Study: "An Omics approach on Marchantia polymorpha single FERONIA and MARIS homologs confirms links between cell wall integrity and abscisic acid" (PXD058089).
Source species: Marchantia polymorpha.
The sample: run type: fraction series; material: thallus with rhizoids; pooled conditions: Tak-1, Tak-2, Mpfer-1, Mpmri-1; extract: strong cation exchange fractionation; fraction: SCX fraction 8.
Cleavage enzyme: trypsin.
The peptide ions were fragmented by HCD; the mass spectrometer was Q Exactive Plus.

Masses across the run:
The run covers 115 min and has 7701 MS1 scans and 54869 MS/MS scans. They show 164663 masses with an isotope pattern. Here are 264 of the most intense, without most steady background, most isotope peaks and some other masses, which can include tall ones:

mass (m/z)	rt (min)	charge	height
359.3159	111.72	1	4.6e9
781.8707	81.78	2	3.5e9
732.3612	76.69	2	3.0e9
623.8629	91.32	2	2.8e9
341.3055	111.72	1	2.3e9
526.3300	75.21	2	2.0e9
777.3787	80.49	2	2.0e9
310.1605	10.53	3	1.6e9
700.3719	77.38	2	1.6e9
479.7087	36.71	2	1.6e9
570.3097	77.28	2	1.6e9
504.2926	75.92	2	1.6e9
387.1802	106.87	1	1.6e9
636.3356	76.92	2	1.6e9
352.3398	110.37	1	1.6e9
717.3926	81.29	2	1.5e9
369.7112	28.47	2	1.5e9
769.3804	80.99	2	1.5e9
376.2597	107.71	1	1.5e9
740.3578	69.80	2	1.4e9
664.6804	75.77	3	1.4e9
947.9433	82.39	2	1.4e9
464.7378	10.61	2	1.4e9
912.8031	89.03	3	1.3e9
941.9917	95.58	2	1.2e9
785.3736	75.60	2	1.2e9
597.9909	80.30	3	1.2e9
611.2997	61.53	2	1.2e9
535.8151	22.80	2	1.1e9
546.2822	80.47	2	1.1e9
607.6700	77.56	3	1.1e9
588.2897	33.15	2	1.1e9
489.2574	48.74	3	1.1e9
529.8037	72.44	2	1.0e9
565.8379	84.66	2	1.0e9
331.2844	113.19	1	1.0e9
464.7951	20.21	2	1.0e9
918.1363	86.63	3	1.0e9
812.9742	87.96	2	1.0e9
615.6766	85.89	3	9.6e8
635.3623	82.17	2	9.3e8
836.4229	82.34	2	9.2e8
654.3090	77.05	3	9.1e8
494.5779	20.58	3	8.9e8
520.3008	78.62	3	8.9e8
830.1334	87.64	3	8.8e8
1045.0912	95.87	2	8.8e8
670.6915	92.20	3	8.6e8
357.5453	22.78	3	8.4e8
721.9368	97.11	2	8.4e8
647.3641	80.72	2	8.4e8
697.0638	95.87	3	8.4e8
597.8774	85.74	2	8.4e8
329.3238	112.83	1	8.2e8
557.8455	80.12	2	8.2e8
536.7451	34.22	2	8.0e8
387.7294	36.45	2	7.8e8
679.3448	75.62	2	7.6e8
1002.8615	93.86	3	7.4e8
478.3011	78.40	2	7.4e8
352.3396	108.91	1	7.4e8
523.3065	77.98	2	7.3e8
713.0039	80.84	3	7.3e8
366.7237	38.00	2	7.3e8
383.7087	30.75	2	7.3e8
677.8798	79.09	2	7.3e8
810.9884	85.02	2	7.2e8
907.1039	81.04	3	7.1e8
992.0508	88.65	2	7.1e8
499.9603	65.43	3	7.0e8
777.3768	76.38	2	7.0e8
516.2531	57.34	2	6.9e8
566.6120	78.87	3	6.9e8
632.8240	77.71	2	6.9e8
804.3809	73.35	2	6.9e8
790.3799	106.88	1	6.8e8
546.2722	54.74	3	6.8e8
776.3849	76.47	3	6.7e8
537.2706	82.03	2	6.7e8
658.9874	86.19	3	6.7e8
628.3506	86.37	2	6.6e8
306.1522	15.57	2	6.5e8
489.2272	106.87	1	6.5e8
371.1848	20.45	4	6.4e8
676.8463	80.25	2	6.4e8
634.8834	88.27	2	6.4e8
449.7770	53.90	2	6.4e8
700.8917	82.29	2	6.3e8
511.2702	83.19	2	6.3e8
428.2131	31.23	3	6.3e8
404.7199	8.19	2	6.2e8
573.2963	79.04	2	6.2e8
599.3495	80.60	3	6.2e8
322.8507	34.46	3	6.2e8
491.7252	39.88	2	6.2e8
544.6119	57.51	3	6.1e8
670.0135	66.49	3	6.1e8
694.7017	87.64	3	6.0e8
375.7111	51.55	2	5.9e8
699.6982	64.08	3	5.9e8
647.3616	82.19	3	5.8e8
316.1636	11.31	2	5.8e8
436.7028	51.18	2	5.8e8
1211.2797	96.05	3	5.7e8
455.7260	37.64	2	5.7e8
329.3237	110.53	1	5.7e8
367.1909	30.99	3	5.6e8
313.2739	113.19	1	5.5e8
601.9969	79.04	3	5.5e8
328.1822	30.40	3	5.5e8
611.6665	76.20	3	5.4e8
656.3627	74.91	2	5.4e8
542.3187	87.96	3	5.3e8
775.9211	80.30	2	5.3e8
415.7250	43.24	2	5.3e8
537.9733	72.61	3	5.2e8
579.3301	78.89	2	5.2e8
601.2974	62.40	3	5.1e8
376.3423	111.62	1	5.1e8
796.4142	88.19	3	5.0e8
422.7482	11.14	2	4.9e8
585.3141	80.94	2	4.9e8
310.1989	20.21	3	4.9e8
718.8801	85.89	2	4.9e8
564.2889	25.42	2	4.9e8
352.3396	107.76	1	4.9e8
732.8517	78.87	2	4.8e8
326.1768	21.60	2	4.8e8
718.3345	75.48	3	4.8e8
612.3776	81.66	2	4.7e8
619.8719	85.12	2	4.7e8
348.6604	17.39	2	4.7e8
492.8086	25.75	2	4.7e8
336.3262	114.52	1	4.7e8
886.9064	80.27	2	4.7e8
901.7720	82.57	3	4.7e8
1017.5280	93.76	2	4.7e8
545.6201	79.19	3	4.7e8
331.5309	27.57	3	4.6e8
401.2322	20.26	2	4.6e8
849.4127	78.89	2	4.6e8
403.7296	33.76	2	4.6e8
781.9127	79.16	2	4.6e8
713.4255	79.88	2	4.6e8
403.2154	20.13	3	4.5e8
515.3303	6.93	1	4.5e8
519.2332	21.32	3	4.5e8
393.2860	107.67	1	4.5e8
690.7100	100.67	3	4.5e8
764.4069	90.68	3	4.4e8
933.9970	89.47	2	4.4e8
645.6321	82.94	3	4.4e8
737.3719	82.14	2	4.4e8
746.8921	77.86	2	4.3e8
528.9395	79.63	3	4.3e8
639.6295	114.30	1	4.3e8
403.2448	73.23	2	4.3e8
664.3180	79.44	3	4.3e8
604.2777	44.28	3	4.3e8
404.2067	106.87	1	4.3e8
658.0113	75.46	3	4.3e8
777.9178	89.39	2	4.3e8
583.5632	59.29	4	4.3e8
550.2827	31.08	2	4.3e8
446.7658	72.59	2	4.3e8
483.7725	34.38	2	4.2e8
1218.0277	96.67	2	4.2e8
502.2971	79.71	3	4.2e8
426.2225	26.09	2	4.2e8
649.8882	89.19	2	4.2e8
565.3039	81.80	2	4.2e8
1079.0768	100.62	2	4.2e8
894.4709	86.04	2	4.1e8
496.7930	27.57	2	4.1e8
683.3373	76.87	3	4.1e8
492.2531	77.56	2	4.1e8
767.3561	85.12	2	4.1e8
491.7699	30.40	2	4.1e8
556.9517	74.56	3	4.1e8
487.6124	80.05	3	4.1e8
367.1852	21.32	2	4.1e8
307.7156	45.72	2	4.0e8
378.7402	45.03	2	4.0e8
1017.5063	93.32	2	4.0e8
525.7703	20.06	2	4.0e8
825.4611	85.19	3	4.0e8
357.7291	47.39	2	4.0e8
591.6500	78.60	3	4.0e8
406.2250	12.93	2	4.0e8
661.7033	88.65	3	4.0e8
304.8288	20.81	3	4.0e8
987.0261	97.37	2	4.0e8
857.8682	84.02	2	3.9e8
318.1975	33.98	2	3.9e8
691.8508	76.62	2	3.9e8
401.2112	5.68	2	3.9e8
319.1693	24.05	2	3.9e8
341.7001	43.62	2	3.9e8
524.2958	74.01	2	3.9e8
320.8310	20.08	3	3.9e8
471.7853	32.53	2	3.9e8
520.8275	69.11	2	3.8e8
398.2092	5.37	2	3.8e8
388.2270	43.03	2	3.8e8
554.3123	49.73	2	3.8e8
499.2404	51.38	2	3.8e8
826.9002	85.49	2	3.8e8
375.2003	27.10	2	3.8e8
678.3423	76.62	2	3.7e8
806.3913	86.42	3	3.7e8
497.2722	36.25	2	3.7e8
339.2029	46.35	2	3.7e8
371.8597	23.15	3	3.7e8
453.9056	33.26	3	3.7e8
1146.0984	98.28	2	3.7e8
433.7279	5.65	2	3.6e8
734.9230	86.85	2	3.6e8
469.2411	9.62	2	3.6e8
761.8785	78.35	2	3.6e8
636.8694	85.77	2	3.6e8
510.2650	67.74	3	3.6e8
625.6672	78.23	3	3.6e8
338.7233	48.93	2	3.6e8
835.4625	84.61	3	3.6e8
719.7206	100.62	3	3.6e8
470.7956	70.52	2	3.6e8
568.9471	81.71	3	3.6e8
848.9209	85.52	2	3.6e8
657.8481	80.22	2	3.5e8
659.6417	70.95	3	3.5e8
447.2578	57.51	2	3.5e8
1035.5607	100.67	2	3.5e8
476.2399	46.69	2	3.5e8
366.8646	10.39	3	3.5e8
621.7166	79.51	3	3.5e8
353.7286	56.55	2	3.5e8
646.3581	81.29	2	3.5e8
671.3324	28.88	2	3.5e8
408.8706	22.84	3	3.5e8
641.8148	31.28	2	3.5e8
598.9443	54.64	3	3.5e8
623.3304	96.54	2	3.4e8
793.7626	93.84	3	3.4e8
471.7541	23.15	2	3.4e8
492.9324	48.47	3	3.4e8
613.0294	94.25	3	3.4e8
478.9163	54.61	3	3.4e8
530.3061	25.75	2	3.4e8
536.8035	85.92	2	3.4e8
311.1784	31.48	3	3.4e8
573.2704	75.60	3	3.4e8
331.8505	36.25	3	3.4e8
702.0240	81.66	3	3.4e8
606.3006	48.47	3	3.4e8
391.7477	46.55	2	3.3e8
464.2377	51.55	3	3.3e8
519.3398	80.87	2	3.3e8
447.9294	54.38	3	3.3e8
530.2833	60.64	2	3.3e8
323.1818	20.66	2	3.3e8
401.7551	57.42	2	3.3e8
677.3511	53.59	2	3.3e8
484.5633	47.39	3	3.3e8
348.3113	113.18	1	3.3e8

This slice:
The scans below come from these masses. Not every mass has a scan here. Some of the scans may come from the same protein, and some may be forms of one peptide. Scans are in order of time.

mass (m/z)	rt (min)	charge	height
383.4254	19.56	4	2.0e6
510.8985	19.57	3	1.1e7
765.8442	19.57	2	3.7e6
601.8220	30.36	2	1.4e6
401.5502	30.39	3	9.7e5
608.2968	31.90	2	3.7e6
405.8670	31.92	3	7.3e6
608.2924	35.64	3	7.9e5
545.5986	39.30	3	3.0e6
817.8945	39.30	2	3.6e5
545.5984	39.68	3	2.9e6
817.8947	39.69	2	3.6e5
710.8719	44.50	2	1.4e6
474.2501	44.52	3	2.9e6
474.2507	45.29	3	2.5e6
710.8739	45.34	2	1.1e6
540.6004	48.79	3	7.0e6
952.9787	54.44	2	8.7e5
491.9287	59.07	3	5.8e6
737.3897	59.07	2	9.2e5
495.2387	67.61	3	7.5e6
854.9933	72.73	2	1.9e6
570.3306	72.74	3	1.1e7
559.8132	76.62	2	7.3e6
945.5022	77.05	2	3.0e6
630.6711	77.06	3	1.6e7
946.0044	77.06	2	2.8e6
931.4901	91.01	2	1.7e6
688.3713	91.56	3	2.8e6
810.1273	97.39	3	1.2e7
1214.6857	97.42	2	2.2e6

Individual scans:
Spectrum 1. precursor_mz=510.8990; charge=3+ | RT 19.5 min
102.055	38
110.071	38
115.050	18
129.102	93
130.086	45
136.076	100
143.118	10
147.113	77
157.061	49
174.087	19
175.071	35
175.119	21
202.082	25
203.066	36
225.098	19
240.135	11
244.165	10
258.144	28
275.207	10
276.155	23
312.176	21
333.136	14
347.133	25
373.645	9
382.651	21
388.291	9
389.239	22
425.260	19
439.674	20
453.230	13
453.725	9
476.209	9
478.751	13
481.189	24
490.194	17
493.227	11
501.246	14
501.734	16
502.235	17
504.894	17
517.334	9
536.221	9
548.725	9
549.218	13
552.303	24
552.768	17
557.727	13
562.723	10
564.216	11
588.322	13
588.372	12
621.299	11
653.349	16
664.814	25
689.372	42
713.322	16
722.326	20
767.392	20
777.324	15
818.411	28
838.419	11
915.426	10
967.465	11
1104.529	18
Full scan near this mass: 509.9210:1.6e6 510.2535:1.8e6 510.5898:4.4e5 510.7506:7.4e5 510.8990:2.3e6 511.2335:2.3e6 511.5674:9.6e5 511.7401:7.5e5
Putative IDs:
- SDSHHEANTYLEK (confident)
Identified fragments:
102.055 Imm-E
110.071 Imm-H
129.102 y1-H2O+
130.086 y1-NH3+
136.076 Imm-Y
147.113 y1+
175.071 a2+
203.066 b2+
225.098 internal SH
258.144 y2-H2O+
276.155 y2+
347.133 b6++
373.645 b7-H2O++
382.651 b7++
389.239 y3+
439.674 b8++
481.189 b9-H2O++
490.194 b9++
504.894 prec-H2O+++
536.221 a5+
552.303 y4+
552.768 y9++
562.723 b10-H2O++
564.216 b5+
621.299 y10++
653.349 y5+
664.814 y11++
713.322 y12-H2O++
722.326 y12++
767.392 y6+
967.465 y8+
1104.529 y9+

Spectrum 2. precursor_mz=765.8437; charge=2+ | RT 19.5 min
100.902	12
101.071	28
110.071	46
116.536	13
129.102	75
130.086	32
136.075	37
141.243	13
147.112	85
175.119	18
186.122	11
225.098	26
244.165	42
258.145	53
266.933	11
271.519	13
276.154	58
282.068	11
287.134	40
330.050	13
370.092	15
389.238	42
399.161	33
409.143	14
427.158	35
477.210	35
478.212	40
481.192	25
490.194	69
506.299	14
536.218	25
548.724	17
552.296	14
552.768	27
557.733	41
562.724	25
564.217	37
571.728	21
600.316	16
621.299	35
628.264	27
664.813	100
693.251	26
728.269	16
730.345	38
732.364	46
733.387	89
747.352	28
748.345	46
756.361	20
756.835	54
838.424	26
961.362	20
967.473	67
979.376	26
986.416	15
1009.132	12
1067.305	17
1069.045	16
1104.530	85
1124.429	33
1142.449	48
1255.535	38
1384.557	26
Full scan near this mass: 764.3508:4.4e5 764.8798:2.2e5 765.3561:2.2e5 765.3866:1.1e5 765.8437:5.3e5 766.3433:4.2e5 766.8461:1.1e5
Same neutral mass as scan 1, in a different charge state and at about the same time. Recurring here: that scan's y2+, y3+, y4+, y8+, y9+, y9++, y10++ and y11++.
Putative IDs:
- SDSHHEANTYLEK (confident)
Identified fragments:
110.071 Imm-H
129.102 y1-H2O+
130.086 y1-NH3+
136.075 Imm-Y
147.112 y1+
225.098 internal SH
258.145 y2-H2O+
276.154 y2+
287.134 internal ANT
389.238 y3+
399.161 a4+
409.143 b4-H2O+
427.158 b4+
481.192 b9-H2O++
490.194 b9++
536.218 a5+
552.296 y4+
552.768 y9++
562.724 b10-H2O++
564.217 b5+
571.728 b10++
621.299 y10++
628.264 b11++
664.813 y11++
693.251 b6+
756.835 prec-H2O++
838.424 y7+
961.362 b9-H2O+
967.473 y8+
979.376 b9+
1104.530 y9+
1124.429 b10-H2O+
1142.449 b10+
1255.535 b11+
1384.557 b12+

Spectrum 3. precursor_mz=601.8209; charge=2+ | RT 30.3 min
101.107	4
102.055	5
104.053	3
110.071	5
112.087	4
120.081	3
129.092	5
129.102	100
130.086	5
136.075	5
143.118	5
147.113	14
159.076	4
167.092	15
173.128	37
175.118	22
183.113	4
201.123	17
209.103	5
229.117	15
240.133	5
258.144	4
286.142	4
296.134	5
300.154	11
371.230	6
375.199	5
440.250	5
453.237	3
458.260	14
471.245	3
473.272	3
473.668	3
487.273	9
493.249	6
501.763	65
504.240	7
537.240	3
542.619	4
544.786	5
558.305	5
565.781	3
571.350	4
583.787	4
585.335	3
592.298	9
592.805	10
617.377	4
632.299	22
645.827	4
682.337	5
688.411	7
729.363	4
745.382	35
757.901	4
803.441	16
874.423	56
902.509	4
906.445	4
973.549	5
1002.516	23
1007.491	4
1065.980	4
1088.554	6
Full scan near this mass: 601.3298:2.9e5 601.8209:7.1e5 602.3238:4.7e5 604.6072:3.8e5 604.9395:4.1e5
Putative IDs:
- SLKEIQEAER (confident)
Identified fragments:
101.107 Imm-K
102.055 Imm-E
112.087 Imm-R-NH3
173.128 a2+
175.118 y1+
183.113 b2-H2O+
201.123 b2+
240.133 internal KE-H2O
258.144 internal KE
371.230 internal LKE
375.199 y3+
440.250 b4-H2O+
458.260 b4+
493.249 y8-NH3++
501.763 y8++
504.240 y4+
558.305 y9++
632.299 y5+
745.382 y6+
874.423 y7+
1002.516 y8+

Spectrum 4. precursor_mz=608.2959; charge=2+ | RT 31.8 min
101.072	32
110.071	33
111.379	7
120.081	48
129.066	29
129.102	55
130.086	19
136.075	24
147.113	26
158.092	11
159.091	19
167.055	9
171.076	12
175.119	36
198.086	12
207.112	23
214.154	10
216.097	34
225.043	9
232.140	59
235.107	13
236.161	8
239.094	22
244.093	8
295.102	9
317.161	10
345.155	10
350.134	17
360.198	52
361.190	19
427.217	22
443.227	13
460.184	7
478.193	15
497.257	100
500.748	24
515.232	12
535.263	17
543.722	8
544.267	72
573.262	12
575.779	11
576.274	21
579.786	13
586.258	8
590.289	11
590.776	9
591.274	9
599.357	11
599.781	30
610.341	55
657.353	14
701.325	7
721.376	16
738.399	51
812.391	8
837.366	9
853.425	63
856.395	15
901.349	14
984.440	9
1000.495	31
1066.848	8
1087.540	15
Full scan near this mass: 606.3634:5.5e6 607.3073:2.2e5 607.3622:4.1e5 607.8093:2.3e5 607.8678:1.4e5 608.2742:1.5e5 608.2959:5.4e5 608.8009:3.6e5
Putative IDs:
- GASFDQLHQGR (confident)
Identified fragments:
101.072 a2+
110.071 Imm-H
120.081 Imm-F
129.066 b2+
158.092 y1-NH3+
175.119 y1+
198.086 b3-H2O+
207.112 internal SF-CO
216.097 b3+
232.140 y2+
235.107 internal SF
244.093 internal DQ
345.155 b4-H2O+
350.134 internal SFD
360.198 y3+
361.190 y6-NH3++
427.217 y7++
460.184 b5-H2O+
478.193 b5+
497.257 y4+
500.748 y8++
535.263 y9-H2O++
544.267 y9++
579.786 y10++
599.781 prec-NH3++
610.341 y5+
701.325 b7-H2O+
721.376 y6-NH3+
738.399 y6+
853.425 y7+
856.395 b8+
1000.495 y8+

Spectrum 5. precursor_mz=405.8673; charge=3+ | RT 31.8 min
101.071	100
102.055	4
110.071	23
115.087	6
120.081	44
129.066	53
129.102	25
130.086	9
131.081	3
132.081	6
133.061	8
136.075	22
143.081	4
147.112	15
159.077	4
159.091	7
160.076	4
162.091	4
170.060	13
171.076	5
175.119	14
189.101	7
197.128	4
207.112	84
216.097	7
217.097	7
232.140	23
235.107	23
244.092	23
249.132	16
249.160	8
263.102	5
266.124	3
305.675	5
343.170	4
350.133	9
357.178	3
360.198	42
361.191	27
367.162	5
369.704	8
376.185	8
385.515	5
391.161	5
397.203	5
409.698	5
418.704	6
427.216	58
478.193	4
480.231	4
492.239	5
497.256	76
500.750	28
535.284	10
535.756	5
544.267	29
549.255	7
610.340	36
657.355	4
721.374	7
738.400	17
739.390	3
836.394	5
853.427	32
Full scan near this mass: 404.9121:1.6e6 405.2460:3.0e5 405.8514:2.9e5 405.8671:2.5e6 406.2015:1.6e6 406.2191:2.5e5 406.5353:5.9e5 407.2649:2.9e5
Same neutral mass as scan 4, in a different charge state and at about the same time. Shared peaks include scan 4's y3+, y4+, y5+, y6+, y7+, y7++, y8++ and y9++.
Putative IDs:
- GASFDQLHQGR (confident)
Identified fragments:
101.071 a2+
110.071 Imm-H
120.081 Imm-F
129.066 b2+
131.081 internal AS-CO
159.077 internal AS
175.119 y1+
207.112 internal SF-CO
216.097 b3+
217.097 internal SF-H2O
232.140 y2+
235.107 internal SF
244.092 internal DQ
249.132 y4++
263.102 internal FD
266.124 internal HQ
305.675 y5++
343.170 y3-NH3+
350.133 internal SFD
357.178 internal DQL
360.198 y3+
361.191 y6-NH3++
369.704 y6++
391.161 internal FDQ
418.704 y7-NH3++
427.216 y7++
478.193 b5+
480.231 y4-NH3+
492.239 y8-NH3++
497.256 y4+
500.750 y8++
535.756 y9-NH3++
544.267 y9++
610.340 y5+
721.374 y6-NH3+
738.400 y6+
836.394 y7-NH3+
853.427 y7+

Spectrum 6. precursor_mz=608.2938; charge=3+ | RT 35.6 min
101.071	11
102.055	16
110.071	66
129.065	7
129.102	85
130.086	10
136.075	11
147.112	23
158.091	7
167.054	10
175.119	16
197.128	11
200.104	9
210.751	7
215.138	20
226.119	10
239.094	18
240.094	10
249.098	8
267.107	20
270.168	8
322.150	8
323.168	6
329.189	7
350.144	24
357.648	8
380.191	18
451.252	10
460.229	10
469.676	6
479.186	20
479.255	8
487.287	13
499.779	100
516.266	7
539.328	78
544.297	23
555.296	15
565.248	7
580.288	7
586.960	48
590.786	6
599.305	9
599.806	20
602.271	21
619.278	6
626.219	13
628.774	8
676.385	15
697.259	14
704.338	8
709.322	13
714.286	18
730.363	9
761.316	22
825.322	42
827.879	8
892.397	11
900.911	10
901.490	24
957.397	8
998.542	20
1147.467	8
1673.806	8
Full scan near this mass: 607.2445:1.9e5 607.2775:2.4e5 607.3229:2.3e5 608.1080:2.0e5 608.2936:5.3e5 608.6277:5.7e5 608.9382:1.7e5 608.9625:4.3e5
Putative IDs:
- [Gln->pyro-Glu]-QTHEM[Oxidation]AQPPQHPLGPR (confident)
Identified fragments:
101.071 Imm-Q
102.055 Imm-E
110.071 Imm-H
158.091 y1-NH3+
175.119 y1+
200.104 internal AQ
226.119 internal QP
240.094 b4++
249.098 internal HE-H2O
267.107 internal HE
270.168 y5++
322.150 a3+
323.168 internal QPP
329.189 y3+
350.144 b3+
451.252 y8++
460.229 internal PPQH
479.186 b4+
499.779 y9++
539.328 y5+
555.296 y10-NH3++
565.248 b10-H2O++
586.960 prec-CH4SO+++
626.219 b5+
676.385 y6+
697.259 b6+
761.316 b7-CH4SO+
825.322 b7+
901.490 y8+
998.542 y9+
1147.467 b10+

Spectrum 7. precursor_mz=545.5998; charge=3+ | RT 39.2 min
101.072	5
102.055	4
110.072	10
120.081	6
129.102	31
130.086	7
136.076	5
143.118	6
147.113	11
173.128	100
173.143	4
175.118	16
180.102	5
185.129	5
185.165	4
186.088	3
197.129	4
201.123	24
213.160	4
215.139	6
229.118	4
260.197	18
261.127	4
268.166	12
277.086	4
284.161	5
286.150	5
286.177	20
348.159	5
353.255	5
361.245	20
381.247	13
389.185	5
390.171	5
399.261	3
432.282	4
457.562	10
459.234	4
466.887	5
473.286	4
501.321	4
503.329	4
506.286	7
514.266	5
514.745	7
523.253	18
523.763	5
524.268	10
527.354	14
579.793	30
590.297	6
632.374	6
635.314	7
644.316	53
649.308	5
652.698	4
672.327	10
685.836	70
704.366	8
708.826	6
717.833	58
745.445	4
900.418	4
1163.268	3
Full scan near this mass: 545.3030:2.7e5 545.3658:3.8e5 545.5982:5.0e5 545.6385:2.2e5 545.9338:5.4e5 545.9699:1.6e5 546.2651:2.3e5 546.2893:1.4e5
Putative IDs:
- SLM[Oxidation]EIQQEEAERR (confident)
Identified fragments:
101.072 Imm-Q
102.055 Imm-E
173.128 a2+
175.118 y1+
201.123 b2+
261.127 internal LM[Oxidation]
277.086 internal M[Oxidation]E
284.161 b3-CH4SO+
286.150 internal ER
348.159 b3+
390.171 internal LM[Oxidation]E
514.266 y4-NH3+
514.745 y8-NH3++
523.253 y8++
524.268 prec-CH4SO+++
579.793 y9++
635.314 y10-H2O++
644.316 y10++
685.836 y11-CH4SO++
708.826 y11-H2O++
717.833 y11++
900.418 y7-NH3+

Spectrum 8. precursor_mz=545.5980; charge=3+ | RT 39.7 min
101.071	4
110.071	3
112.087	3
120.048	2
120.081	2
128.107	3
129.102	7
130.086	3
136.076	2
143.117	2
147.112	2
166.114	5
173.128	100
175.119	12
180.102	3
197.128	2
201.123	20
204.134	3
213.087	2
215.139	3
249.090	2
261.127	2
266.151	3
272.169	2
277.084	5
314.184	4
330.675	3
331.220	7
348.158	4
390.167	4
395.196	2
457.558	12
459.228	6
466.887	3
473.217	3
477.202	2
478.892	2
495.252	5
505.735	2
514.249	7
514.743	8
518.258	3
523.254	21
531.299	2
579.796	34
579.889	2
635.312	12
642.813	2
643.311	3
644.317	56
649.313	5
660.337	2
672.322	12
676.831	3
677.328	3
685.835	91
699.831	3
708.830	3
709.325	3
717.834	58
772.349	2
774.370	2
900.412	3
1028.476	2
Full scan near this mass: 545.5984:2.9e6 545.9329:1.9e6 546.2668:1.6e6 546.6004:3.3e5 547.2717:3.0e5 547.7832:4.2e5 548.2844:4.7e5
Same precursor as scan 7. The peaks in common include scan 7's b2+, b3+, y1+, y8++, y9++, y10++ and y11++.
Putative IDs:
- SLM[Oxidation]EIQQEEAERR (confident)
Identified fragments:
101.071 Imm-Q
112.087 Imm-R-NH3
166.114 y2++
173.128 a2+
175.119 y1+
201.123 b2+
249.090 internal M[Oxidation]E-CO
261.127 internal LM[Oxidation]
266.151 y4++
277.084 internal M[Oxidation]E
330.675 y5++
331.220 y2+
348.158 b3+
390.167 internal LM[Oxidation]E
395.196 y6++
459.228 y7++
477.202 b4+
478.892 y11+++
514.249 y8-H2O++
514.743 y8-NH3++
523.254 y8++
531.299 y4+
579.796 y9++
635.312 y10-H2O++
643.311 y5-NH3+
644.317 y10++
660.337 y5+
685.835 y11-CH4SO++
708.830 y11-H2O++
709.325 y11-NH3++
717.834 y11++
774.370 y12++
900.412 y7-NH3+
1028.476 y8-NH3+

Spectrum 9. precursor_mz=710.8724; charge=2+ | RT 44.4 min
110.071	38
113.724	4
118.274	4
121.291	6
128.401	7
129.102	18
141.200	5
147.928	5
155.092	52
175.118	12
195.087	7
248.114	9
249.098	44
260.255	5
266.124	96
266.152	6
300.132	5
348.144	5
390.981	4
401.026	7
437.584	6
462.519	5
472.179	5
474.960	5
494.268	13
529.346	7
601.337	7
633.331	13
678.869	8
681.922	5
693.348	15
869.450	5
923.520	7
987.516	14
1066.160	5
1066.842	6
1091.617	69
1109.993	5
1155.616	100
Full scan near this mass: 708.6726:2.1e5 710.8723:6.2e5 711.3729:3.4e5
Putative IDs:
- HQPAPVM[Oxidation]DQLLR (probable)
Identified fragments:
110.071 Imm-H
175.118 y1+
248.114 b2-H2O+
249.098 b2-NH3+
266.124 b2+
494.268 y8++
529.346 y4+
633.331 y11-H2O++
678.869 prec-CH4SO++
987.516 y8+
1091.617 y10-CH4SO+
1155.616 y10+

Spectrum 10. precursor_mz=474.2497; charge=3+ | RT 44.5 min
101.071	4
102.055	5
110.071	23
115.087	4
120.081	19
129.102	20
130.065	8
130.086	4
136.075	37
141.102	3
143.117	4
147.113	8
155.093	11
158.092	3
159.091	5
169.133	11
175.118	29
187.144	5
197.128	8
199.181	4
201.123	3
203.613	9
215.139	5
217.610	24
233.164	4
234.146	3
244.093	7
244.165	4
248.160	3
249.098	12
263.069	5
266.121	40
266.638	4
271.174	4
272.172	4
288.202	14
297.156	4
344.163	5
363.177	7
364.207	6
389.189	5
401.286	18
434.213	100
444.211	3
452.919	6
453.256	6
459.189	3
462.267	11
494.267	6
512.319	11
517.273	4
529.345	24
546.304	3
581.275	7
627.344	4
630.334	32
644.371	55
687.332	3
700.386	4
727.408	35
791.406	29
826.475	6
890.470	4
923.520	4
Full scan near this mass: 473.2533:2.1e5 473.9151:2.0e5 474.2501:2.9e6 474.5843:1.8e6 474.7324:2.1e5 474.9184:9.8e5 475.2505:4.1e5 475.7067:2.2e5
Same neutral mass as scan 9, at another charge and at about the same time. Recurring here: that scan's b2+, y1+, y4+ and y8++.
Putative IDs:
- HQPAPVM[Oxidation]DQLLR (confident)
Identified fragments:
101.071 Imm-Q
110.071 Imm-H
158.092 y1-NH3+
169.133 internal PV-CO
175.118 y1+
197.128 internal PV
217.610 b4++
244.093 internal DQ
249.098 b2-NH3+
263.069 internal M[Oxidation]D
266.121 b2+
271.174 y2-NH3+
288.202 y2+
297.156 internal QPA
344.163 internal PVM[Oxidation]
363.177 b3+
389.189 b7++
401.286 y3+
434.213 b4+
452.919 prec-CH4SO+++
453.256 prec-CH4SO+++ M+1
459.189 internal PVM[Oxidation]D
462.267 y8-CH4SO++
494.267 y8++
512.319 y4-NH3+
529.345 y4+
627.344 y5-NH3+
630.334 b6+
644.371 y5+
727.408 y6-CH4SO+
791.406 y6+
826.475 y7-CH4SO+
890.470 y7+

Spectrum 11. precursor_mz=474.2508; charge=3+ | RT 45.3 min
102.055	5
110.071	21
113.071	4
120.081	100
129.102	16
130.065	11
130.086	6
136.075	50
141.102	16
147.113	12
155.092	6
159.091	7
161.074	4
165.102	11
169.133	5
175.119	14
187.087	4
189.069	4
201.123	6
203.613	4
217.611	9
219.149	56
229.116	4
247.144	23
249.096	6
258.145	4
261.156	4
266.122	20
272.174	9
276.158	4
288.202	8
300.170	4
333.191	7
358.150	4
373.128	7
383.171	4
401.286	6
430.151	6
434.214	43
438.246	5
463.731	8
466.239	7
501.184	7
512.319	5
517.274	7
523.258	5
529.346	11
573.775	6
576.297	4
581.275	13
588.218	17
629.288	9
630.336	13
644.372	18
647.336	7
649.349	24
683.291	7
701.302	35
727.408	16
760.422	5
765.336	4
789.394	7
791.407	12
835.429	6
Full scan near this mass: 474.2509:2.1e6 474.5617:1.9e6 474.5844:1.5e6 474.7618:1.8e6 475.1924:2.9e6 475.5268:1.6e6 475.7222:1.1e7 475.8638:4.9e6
The same neutral mass as scan 9, in a different charge state. Recurring here: that scan's b2+, y1+ and y4+.
Putative IDs:
- HQPAPVM[Oxidation]DQLLR (confident)
Identified fragments:
110.071 Imm-H
175.119 y1+
217.611 b4++
249.096 b2-NH3+
266.122 b2+
288.202 y2+
401.286 y3+
434.214 b4+
512.319 y4-NH3+
529.346 y4+
630.336 b6+
644.372 y5+
727.408 y6-CH4SO+
791.407 y6+

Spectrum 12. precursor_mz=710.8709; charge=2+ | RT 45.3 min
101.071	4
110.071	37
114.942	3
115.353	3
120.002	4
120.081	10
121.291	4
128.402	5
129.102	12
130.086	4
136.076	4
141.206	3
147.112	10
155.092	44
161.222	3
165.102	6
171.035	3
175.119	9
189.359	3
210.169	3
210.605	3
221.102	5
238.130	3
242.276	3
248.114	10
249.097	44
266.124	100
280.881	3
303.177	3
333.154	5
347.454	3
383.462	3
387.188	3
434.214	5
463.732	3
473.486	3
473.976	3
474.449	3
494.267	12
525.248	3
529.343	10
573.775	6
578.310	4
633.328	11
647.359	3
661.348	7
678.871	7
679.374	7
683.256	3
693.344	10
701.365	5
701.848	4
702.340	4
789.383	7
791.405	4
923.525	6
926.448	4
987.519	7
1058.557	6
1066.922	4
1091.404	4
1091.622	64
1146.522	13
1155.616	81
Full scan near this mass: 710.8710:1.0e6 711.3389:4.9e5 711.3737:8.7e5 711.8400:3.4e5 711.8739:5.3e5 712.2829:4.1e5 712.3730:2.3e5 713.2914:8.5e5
Same neutral mass as scan 10, in a different charge state. Shared peaks include scan 10's b2+, b4+, y1+, y4+, y6+ and y8++.
Putative IDs:
- HQPAPVM[Oxidation]DQLLR (confident)
Identified fragments:
101.071 Imm-Q
110.071 Imm-H
175.119 y1+
238.130 a2+
248.114 b2-H2O+
249.097 b2-NH3+
266.124 b2+
434.214 b4+
494.267 y8++
529.343 y4+
578.310 y10++
678.871 prec-CH4SO++
679.374 prec-CH4SO++ M+1
791.405 y6+
923.525 y8-CH4SO+
987.519 y8+
1058.557 y9+
1091.622 y10-CH4SO+
1155.616 y10+

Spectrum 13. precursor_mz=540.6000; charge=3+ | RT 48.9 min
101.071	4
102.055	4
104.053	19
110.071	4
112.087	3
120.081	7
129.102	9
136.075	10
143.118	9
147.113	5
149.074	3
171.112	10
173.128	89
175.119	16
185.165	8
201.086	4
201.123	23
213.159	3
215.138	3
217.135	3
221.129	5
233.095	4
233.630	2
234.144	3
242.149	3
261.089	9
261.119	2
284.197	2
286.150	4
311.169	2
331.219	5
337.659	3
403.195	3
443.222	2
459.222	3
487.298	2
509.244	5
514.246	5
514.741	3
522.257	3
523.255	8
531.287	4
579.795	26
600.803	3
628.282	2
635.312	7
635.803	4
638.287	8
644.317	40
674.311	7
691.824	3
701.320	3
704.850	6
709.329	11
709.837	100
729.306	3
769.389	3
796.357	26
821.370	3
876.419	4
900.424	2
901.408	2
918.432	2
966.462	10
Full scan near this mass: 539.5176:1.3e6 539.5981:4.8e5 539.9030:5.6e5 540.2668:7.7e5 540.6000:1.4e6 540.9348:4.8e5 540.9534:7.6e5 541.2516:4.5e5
Putative IDs:
- SLMEIQQEEAERR selected as M+1 (confident)
Identified fragments:
101.071 Imm-Q
102.055 Imm-E
104.053 Imm-M
112.087 Imm-R-NH3
173.128 a2+
175.119 y1+
201.086 internal EA
201.123 b2+
233.095 internal ME-CO
242.149 internal IQ
261.089 internal ME
286.150 internal ER
331.219 y2+
459.222 y7++
514.246 y8-H2O++
514.741 y8-NH3++
523.255 y8++
579.795 y9++
635.312 y10-H2O++
635.803 y10-NH3++
644.317 y10++
701.320 y11-NH3++
709.837 y11++
900.424 y7-NH3+

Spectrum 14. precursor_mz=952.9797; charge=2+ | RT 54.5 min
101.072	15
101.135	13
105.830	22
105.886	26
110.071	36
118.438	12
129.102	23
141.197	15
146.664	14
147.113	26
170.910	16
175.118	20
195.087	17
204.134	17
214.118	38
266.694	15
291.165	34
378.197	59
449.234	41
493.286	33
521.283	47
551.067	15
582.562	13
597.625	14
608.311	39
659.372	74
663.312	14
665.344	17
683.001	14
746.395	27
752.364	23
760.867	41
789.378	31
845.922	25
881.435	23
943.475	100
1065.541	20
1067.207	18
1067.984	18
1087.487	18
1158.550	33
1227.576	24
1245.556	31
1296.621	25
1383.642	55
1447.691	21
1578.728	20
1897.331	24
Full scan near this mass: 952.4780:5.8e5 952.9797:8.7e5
Putative IDs:
- AAALGHSGSSTFASPLASSGK selected as M+1 (confident)
Identified fragments:
110.071 Imm-H
129.102 y1-H2O+
147.113 y1+
195.087 internal GH
204.134 y2+
214.118 b3+
291.165 y3+
378.197 y4+
449.234 y5+
493.286 a6+
521.283 b6+
608.311 b7+
659.372 y7+
665.344 b8+
746.395 y8+
752.364 b9+
760.867 y16++
789.378 y17++
845.922 y18++
881.435 y19++
943.475 prec-H2O++
1065.541 y11+
1158.550 b13+
1227.576 b14-H2O+
1296.621 y14+

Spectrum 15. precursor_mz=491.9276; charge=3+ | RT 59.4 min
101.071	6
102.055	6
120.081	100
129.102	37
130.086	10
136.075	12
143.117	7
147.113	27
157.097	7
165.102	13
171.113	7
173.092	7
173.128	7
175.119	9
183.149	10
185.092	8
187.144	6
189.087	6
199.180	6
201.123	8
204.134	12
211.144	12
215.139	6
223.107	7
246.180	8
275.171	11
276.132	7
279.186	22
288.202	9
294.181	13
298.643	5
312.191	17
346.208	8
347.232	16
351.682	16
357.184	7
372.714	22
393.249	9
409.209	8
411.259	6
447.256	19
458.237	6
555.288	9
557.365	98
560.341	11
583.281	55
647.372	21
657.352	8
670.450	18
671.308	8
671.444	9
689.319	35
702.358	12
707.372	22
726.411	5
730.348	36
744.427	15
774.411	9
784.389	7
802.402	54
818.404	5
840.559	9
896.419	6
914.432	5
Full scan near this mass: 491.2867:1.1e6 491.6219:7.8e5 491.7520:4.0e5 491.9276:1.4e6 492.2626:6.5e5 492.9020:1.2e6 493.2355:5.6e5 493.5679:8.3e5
Putative IDs:
- AERPEFPSLTAAGK (confident)
Identified fragments:
102.055 Imm-E
120.081 Imm-F
129.102 y1-H2O+
130.086 y1-NH3+
147.113 y1+
173.092 a2+
204.134 y2+
275.171 y3+
346.208 y4+
357.184 b3+
372.714 y8++
447.256 y5+
555.288 a5+
560.341 y6+
583.281 b5+
647.372 y7+
702.358 a6+
726.411 y8-H2O+
730.348 b6+
744.427 y8+
896.419 b8-H2O+
914.432 b8+
Likely co-fragmented peptide: KGGSQSSGLIPLTVK (3+), giving y2+ 246.180, b5+ 458.237, y5+ 557.365, y6+ 670.450, b8+ 689.319, b9+ 802.402, y8+ 840.559

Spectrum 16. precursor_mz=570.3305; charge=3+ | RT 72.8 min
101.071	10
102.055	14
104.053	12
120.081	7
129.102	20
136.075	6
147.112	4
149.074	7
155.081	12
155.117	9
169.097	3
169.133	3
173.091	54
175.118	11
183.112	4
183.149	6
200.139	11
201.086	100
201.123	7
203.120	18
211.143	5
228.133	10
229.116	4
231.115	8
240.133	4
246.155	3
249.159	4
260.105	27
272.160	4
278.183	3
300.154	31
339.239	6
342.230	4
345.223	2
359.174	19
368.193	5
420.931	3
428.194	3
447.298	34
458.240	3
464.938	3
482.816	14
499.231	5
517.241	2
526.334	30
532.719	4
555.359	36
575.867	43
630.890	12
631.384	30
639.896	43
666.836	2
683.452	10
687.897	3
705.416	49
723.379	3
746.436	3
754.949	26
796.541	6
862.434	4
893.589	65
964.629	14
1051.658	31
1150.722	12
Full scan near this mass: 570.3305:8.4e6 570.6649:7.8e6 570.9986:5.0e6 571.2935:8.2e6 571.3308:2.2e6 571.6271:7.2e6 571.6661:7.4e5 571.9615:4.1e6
Putative IDs:
- AEVMQVSAPIKPIVAR (confident)
Identified fragments:
101.071 Imm-Q
102.055 Imm-E
104.053 Imm-M
169.097 internal AP
173.091 a2+
175.118 y1+
183.149 internal PI-CO
200.139 internal QV-CO
201.086 b2+
201.123 internal EV-CO
203.120 internal VM-CO
211.143 internal PI
228.133 internal QV
229.116 internal EV
231.115 internal VM
246.155 y2+
260.105 internal MQ
272.160 a3+
278.183 y5++
300.154 b3+
339.239 internal PIK
342.230 y6++
345.223 y3+
359.174 internal VMQ
447.298 y8++
458.240 internal VMQV
482.816 y9++
526.334 y10++
555.359 y5+
575.867 y11++
630.890 y12-H2O++
631.384 y12-NH3++
639.896 y12++
683.452 y6+
705.416 y13++
746.436 y14-NH3++
754.949 y14++
796.541 y7+
893.589 y8+
964.629 y9+
1051.658 y10+
1150.722 y11+

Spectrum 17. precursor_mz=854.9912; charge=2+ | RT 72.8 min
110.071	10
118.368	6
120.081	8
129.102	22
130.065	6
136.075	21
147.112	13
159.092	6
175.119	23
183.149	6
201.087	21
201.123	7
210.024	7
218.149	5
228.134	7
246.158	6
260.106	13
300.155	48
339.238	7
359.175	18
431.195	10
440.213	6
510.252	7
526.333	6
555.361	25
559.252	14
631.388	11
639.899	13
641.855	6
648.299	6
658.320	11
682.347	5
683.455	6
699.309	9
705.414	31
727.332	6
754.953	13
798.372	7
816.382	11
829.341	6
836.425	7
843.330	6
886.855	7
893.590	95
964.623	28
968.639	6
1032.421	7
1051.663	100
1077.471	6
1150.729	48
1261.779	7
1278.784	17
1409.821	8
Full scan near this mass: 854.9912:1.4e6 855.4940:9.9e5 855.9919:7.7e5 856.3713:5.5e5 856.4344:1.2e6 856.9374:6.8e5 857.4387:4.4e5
Same neutral mass as scan 16, in a different charge state and at about the same time. Recurring here: that scan's y8+, y9+, y10+, y10++, y11+, y12++, y13++ and y14++.
Putative IDs:
- AEVMQVSAPIKPIVAR (confident)
Identified fragments:
175.119 y1+
201.087 b2+
228.134 internal QV
246.158 y2+
260.106 internal MQ
300.155 b3+
339.238 internal PIK
359.175 internal VMQ
431.195 b4+
526.333 y10++
555.361 y5+
559.252 b5+
631.388 y12-NH3++
639.899 y12++
658.320 b6+
683.455 y6+
705.414 y13++
754.953 y14++
798.372 b8-H2O+
816.382 b8+
893.590 y8+
964.623 y9+
1051.663 y10+
1150.729 y11+
1278.784 y12+
1409.821 y13+

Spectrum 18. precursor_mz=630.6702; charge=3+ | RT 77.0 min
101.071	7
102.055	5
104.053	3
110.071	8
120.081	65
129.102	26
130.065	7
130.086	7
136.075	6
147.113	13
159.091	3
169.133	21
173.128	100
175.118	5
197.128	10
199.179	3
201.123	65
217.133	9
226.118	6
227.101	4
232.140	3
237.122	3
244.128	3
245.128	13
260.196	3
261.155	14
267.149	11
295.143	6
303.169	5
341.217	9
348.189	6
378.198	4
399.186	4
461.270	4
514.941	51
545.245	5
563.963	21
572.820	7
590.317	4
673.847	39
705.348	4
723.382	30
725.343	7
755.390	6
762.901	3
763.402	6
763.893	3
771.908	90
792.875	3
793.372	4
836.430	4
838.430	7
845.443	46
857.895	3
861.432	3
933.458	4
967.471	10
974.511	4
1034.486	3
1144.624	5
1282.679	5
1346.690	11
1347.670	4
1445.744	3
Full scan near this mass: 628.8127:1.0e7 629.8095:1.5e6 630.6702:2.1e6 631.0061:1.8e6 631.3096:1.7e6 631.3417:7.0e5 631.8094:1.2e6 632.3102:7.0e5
Putative IDs:
- TVFPVSDAVIRDESLNK (confident)
Identified fragments:
102.055 Imm-E
120.081 Imm-F
129.102 y1-H2O+
130.086 y1-NH3+
147.113 y1+
169.133 internal PV-CO
173.128 a2+
197.128 internal PV
201.123 b2+
217.133 internal FP-CO
244.128 y2-NH3+
245.128 internal FP
261.155 y2+
348.189 b3+
399.186 internal PVSD
461.270 y4+
514.941 y14+++
563.963 y15+++
572.820 y10++
590.317 y5+
673.847 y12++
705.348 y6+
723.382 y13++
762.901 y14-H2O++
763.402 y14-NH3++
771.908 y14++
836.430 y15-H2O++
845.443 y15++
861.432 y7+
974.511 y8+
1144.624 y10+
1282.679 b12-H2O+
1346.690 y12+
1445.744 y13+

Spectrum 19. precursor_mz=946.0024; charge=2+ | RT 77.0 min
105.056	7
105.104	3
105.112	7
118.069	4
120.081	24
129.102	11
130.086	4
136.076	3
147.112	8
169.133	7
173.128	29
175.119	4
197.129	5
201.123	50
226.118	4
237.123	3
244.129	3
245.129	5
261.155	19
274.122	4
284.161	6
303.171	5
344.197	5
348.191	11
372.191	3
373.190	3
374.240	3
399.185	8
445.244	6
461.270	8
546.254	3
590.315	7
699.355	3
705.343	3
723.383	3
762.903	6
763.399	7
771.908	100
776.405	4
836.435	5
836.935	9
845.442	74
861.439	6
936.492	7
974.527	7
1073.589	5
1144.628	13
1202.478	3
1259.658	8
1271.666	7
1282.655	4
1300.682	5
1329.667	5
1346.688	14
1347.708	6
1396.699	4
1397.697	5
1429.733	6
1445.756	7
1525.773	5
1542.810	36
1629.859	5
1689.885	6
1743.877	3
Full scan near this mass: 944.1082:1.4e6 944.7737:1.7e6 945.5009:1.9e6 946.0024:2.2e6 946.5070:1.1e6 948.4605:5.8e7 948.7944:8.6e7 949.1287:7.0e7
Putative IDs:
- TVFPVSDAVIRDESLNK selected as M+1 (confident)
Identified fragments:
120.081 Imm-F
129.102 y1-H2O+
130.086 y1-NH3+
147.112 y1+
169.133 internal PV-CO
173.128 a2+
197.129 internal PV
201.123 b2+
244.129 y2-NH3+
245.129 internal FP
261.155 y2+
284.161 internal PVS
344.197 internal VFP
348.191 b3+
374.240 y3+
399.185 internal PVSD
445.244 b4+
461.270 y4+
590.315 y5+
705.343 y6+
723.383 y13++
762.903 y14-H2O++
763.399 y14-NH3++
771.908 y14++
836.435 y15-H2O++
836.935 y15-NH3++
845.442 y15++
861.439 y7+
936.492 prec-H2O++
974.527 y8+
1073.589 y9+
1144.628 y10+
1259.658 y11+
1300.682 b12+
1329.667 y12-NH3+
1346.688 y12+
1429.733 b13+
1445.756 y13+
1525.773 y14-NH3+
1542.810 y14+
1629.859 b15+
1689.885 y15+
1743.877 b16+

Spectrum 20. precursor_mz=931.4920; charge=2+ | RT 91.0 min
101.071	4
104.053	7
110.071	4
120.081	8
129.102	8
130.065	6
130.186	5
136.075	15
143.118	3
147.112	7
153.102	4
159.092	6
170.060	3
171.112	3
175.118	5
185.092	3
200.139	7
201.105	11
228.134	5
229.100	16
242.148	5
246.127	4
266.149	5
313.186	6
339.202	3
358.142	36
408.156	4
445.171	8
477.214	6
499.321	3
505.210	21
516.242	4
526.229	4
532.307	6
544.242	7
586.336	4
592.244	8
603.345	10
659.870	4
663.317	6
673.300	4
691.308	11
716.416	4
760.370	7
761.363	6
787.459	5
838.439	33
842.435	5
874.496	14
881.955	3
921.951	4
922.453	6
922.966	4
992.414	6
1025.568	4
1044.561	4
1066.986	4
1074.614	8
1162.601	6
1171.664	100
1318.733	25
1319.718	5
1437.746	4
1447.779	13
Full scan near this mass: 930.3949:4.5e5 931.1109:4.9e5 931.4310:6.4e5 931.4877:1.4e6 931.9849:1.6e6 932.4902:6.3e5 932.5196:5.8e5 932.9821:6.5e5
Putative IDs:
- VSPMEFPSLSAIASANIK (confident)
Identified fragments:
104.053 Imm-M
120.081 Imm-F
129.102 y1-H2O+
147.112 y1+
185.092 internal SP
200.139 internal NI-CO
201.105 internal PM-CO
228.134 internal NI
229.100 internal PM
266.149 b3-H2O+
358.142 internal PME
408.156 internal MEF
445.171 internal SPME
505.210 internal PMEF
526.229 b5-H2O+
532.307 y5+
544.242 b5+
586.336 y12++
603.345 y6+
659.870 y13++
663.317 a6+
673.300 b6-H2O+
691.308 b6+
787.459 y8+
838.439 y16++
874.496 y9+
881.955 y17++
922.966 prec-NH3++
1074.614 y11+
1171.664 y12+
1318.733 y13+
1447.779 y14+

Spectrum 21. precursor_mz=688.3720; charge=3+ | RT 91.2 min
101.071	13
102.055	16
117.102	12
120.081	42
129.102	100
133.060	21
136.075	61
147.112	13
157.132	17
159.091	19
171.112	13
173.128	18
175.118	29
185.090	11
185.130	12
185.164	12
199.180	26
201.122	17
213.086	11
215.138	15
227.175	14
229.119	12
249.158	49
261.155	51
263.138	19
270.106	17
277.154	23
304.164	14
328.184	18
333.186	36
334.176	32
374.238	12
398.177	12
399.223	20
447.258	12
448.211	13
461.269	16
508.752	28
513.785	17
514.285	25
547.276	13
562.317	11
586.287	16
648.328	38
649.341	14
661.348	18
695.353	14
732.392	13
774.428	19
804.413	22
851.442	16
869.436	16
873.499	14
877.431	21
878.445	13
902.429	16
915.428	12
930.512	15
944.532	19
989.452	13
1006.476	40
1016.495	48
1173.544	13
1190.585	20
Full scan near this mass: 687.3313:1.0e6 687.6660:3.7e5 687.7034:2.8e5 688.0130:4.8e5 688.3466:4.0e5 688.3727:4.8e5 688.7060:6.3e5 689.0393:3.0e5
Putative IDs:
- LYGIVDLVAIENNSTSIKN (confident)
Identified fragments:
102.055 Imm-E
133.060 y1+
136.075 Imm-Y
249.158 a2+
261.155 y2+
277.154 b2+
328.184 internal IVD
334.176 b3+
374.238 y3+
399.223 internal DLVA
447.258 b4+
461.269 y4+
562.317 y5+
649.341 y6+
661.348 b6+
774.428 b7+
873.499 b8+
877.431 y8+
944.532 b9+
989.452 y9-NH3+
1006.476 y9+
1190.585 y11+

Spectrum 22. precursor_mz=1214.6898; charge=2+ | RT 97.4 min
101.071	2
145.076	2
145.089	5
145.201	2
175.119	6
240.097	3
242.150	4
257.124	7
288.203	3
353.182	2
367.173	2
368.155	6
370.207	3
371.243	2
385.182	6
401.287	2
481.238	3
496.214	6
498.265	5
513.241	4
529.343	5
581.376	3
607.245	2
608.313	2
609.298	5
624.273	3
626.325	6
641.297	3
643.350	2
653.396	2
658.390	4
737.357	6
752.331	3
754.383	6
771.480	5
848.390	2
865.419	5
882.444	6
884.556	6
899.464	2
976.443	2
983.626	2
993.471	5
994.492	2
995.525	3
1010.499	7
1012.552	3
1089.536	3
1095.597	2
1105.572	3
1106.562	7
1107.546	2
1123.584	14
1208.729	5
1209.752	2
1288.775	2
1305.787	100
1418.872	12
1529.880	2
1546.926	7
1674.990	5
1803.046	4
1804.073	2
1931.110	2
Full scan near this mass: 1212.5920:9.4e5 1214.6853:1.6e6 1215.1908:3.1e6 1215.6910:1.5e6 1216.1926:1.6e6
Putative IDs:
- LQQQQQQQLPPQVLLEQLLR (confident)
Identified fragments:
101.071 Imm-Q
175.119 y1+
242.150 b2+
257.124 internal QQ
288.203 y2+
353.182 b3-NH3+
370.207 b3+
385.182 internal QQQ
401.287 y3+
481.238 b4-NH3+
498.265 b4+
513.241 internal QQQQ
529.343 y4+
608.313 b5-H2O+
609.298 b5-NH3+
626.325 b5+
653.396 y11++
658.390 y5+
737.357 b6-NH3+
754.383 b6+
865.419 b7-NH3+
882.444 b7+
884.556 y7+
983.626 y8+
993.471 b8-NH3+
1010.499 b8+
1105.572 b9-H2O+
1106.562 b9-NH3+
1123.584 b9+
1208.729 y10+
1305.787 y11+
1418.872 y12+
1546.926 y13+
1674.990 y14+
1803.046 y15+
1931.110 y16+

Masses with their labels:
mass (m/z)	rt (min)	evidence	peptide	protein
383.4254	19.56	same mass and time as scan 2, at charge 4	SDSHHEANTYLEK	GYF domain-containing protein (A0A2R6XI92)
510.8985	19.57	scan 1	SDSHHEANTYLEK	GYF domain-containing protein (A0A2R6XI92)
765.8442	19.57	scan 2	SDSHHEANTYLEK	GYF domain-containing protein (A0A2R6XI92)
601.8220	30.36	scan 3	SLKEIQEAER	GYF domain-containing protein (A0A2R6XI92)
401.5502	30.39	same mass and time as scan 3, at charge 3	SLKEIQEAER	GYF domain-containing protein (A0A2R6XI92)
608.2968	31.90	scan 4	GASFDQLHQGR	GYF domain-containing protein (A0A2R6XI92)
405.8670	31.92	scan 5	GASFDQLHQGR	GYF domain-containing protein (A0A2R6XI92)
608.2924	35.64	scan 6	[Gln->pyro-Glu]-QTHEM[Oxidation]AQPPQHPLGPR	GYF domain-containing protein (A0A2R6XI92)
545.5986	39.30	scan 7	SLM[Oxidation]EIQQEEAERR	GYF domain-containing protein (A0A2R6XI92)
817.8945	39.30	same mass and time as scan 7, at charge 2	SLM[Oxidation]EIQQEEAERR	GYF domain-containing protein (A0A2R6XI92)
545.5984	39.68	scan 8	SLM[Oxidation]EIQQEEAERR	GYF domain-containing protein (A0A2R6XI92)
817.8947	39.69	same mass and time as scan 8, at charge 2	SLM[Oxidation]EIQQEEAERR	GYF domain-containing protein (A0A2R6XI92)
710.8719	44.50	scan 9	HQPAPVM[Oxidation]DQLLR	GYF domain-containing protein (A0A2R6XI92)
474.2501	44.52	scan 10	HQPAPVM[Oxidation]DQLLR	GYF domain-containing protein (A0A2R6XI92)
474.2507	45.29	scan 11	HQPAPVM[Oxidation]DQLLR	GYF domain-containing protein (A0A2R6XI92)
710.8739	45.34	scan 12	HQPAPVM[Oxidation]DQLLR	GYF domain-containing protein (A0A2R6XI92)
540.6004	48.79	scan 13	SLMEIQQEEAERR selected as M+1	GYF domain-containing protein (A0A2R6XI92)
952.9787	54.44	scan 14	AAALGHSGSSTFASPLASSGK selected as M+1	GYF domain-containing protein (A0A2R6XI92)
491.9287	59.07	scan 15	AERPEFPSLTAAGK	GYF domain-containing protein (A0A2R6XI92)
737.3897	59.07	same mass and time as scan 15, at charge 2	AERPEFPSLTAAGK	GYF domain-containing protein (A0A2R6XI92)
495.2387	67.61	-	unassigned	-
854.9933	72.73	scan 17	AEVMQVSAPIKPIVAR	GYF domain-containing protein (A0A2R6XI92)
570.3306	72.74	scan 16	AEVMQVSAPIKPIVAR	GYF domain-containing protein (A0A2R6XI92)
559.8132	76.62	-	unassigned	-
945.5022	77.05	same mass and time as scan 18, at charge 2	TVFPVSDAVIRDESLNK	GYF domain-containing protein (A0A2R6XI92)
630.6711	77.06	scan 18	TVFPVSDAVIRDESLNK	GYF domain-containing protein (A0A2R6XI92)
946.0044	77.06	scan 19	TVFPVSDAVIRDESLNK selected as M+1	GYF domain-containing protein (A0A2R6XI92)
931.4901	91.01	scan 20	VSPMEFPSLSAIASANIK	GYF domain-containing protein (A0A2R6XI92)
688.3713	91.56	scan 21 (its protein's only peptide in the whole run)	LYGIVDLVAIENNSTSIKN	clpP (rests on one peptide)
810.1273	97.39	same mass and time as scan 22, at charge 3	LQQQQQQQLPPQVLLEQLLR	GYF domain-containing protein (A0A2R6XI92)
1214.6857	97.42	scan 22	LQQQQQQQLPPQVLLEQLLR	GYF domain-containing protein (A0A2R6XI92)

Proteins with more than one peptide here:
- Scans 1, 2, 3, 4, 5, 6, 7, 8, 9, 10, 11, 12, 13, 14, 15, 16, 17, 18, 19, 20 and 22: 12 peptides of GYF domain-containing protein (MARPO_0013s0059, A0A2R6XI92). These scans cover residues 1116-1135, 1166-1204, 1447-1459, 1562-1574, 1625-1645, 1811-1820, 1832-1847, 1926-1939, 1984-2001 and 2107-2123 of its 2195 residues.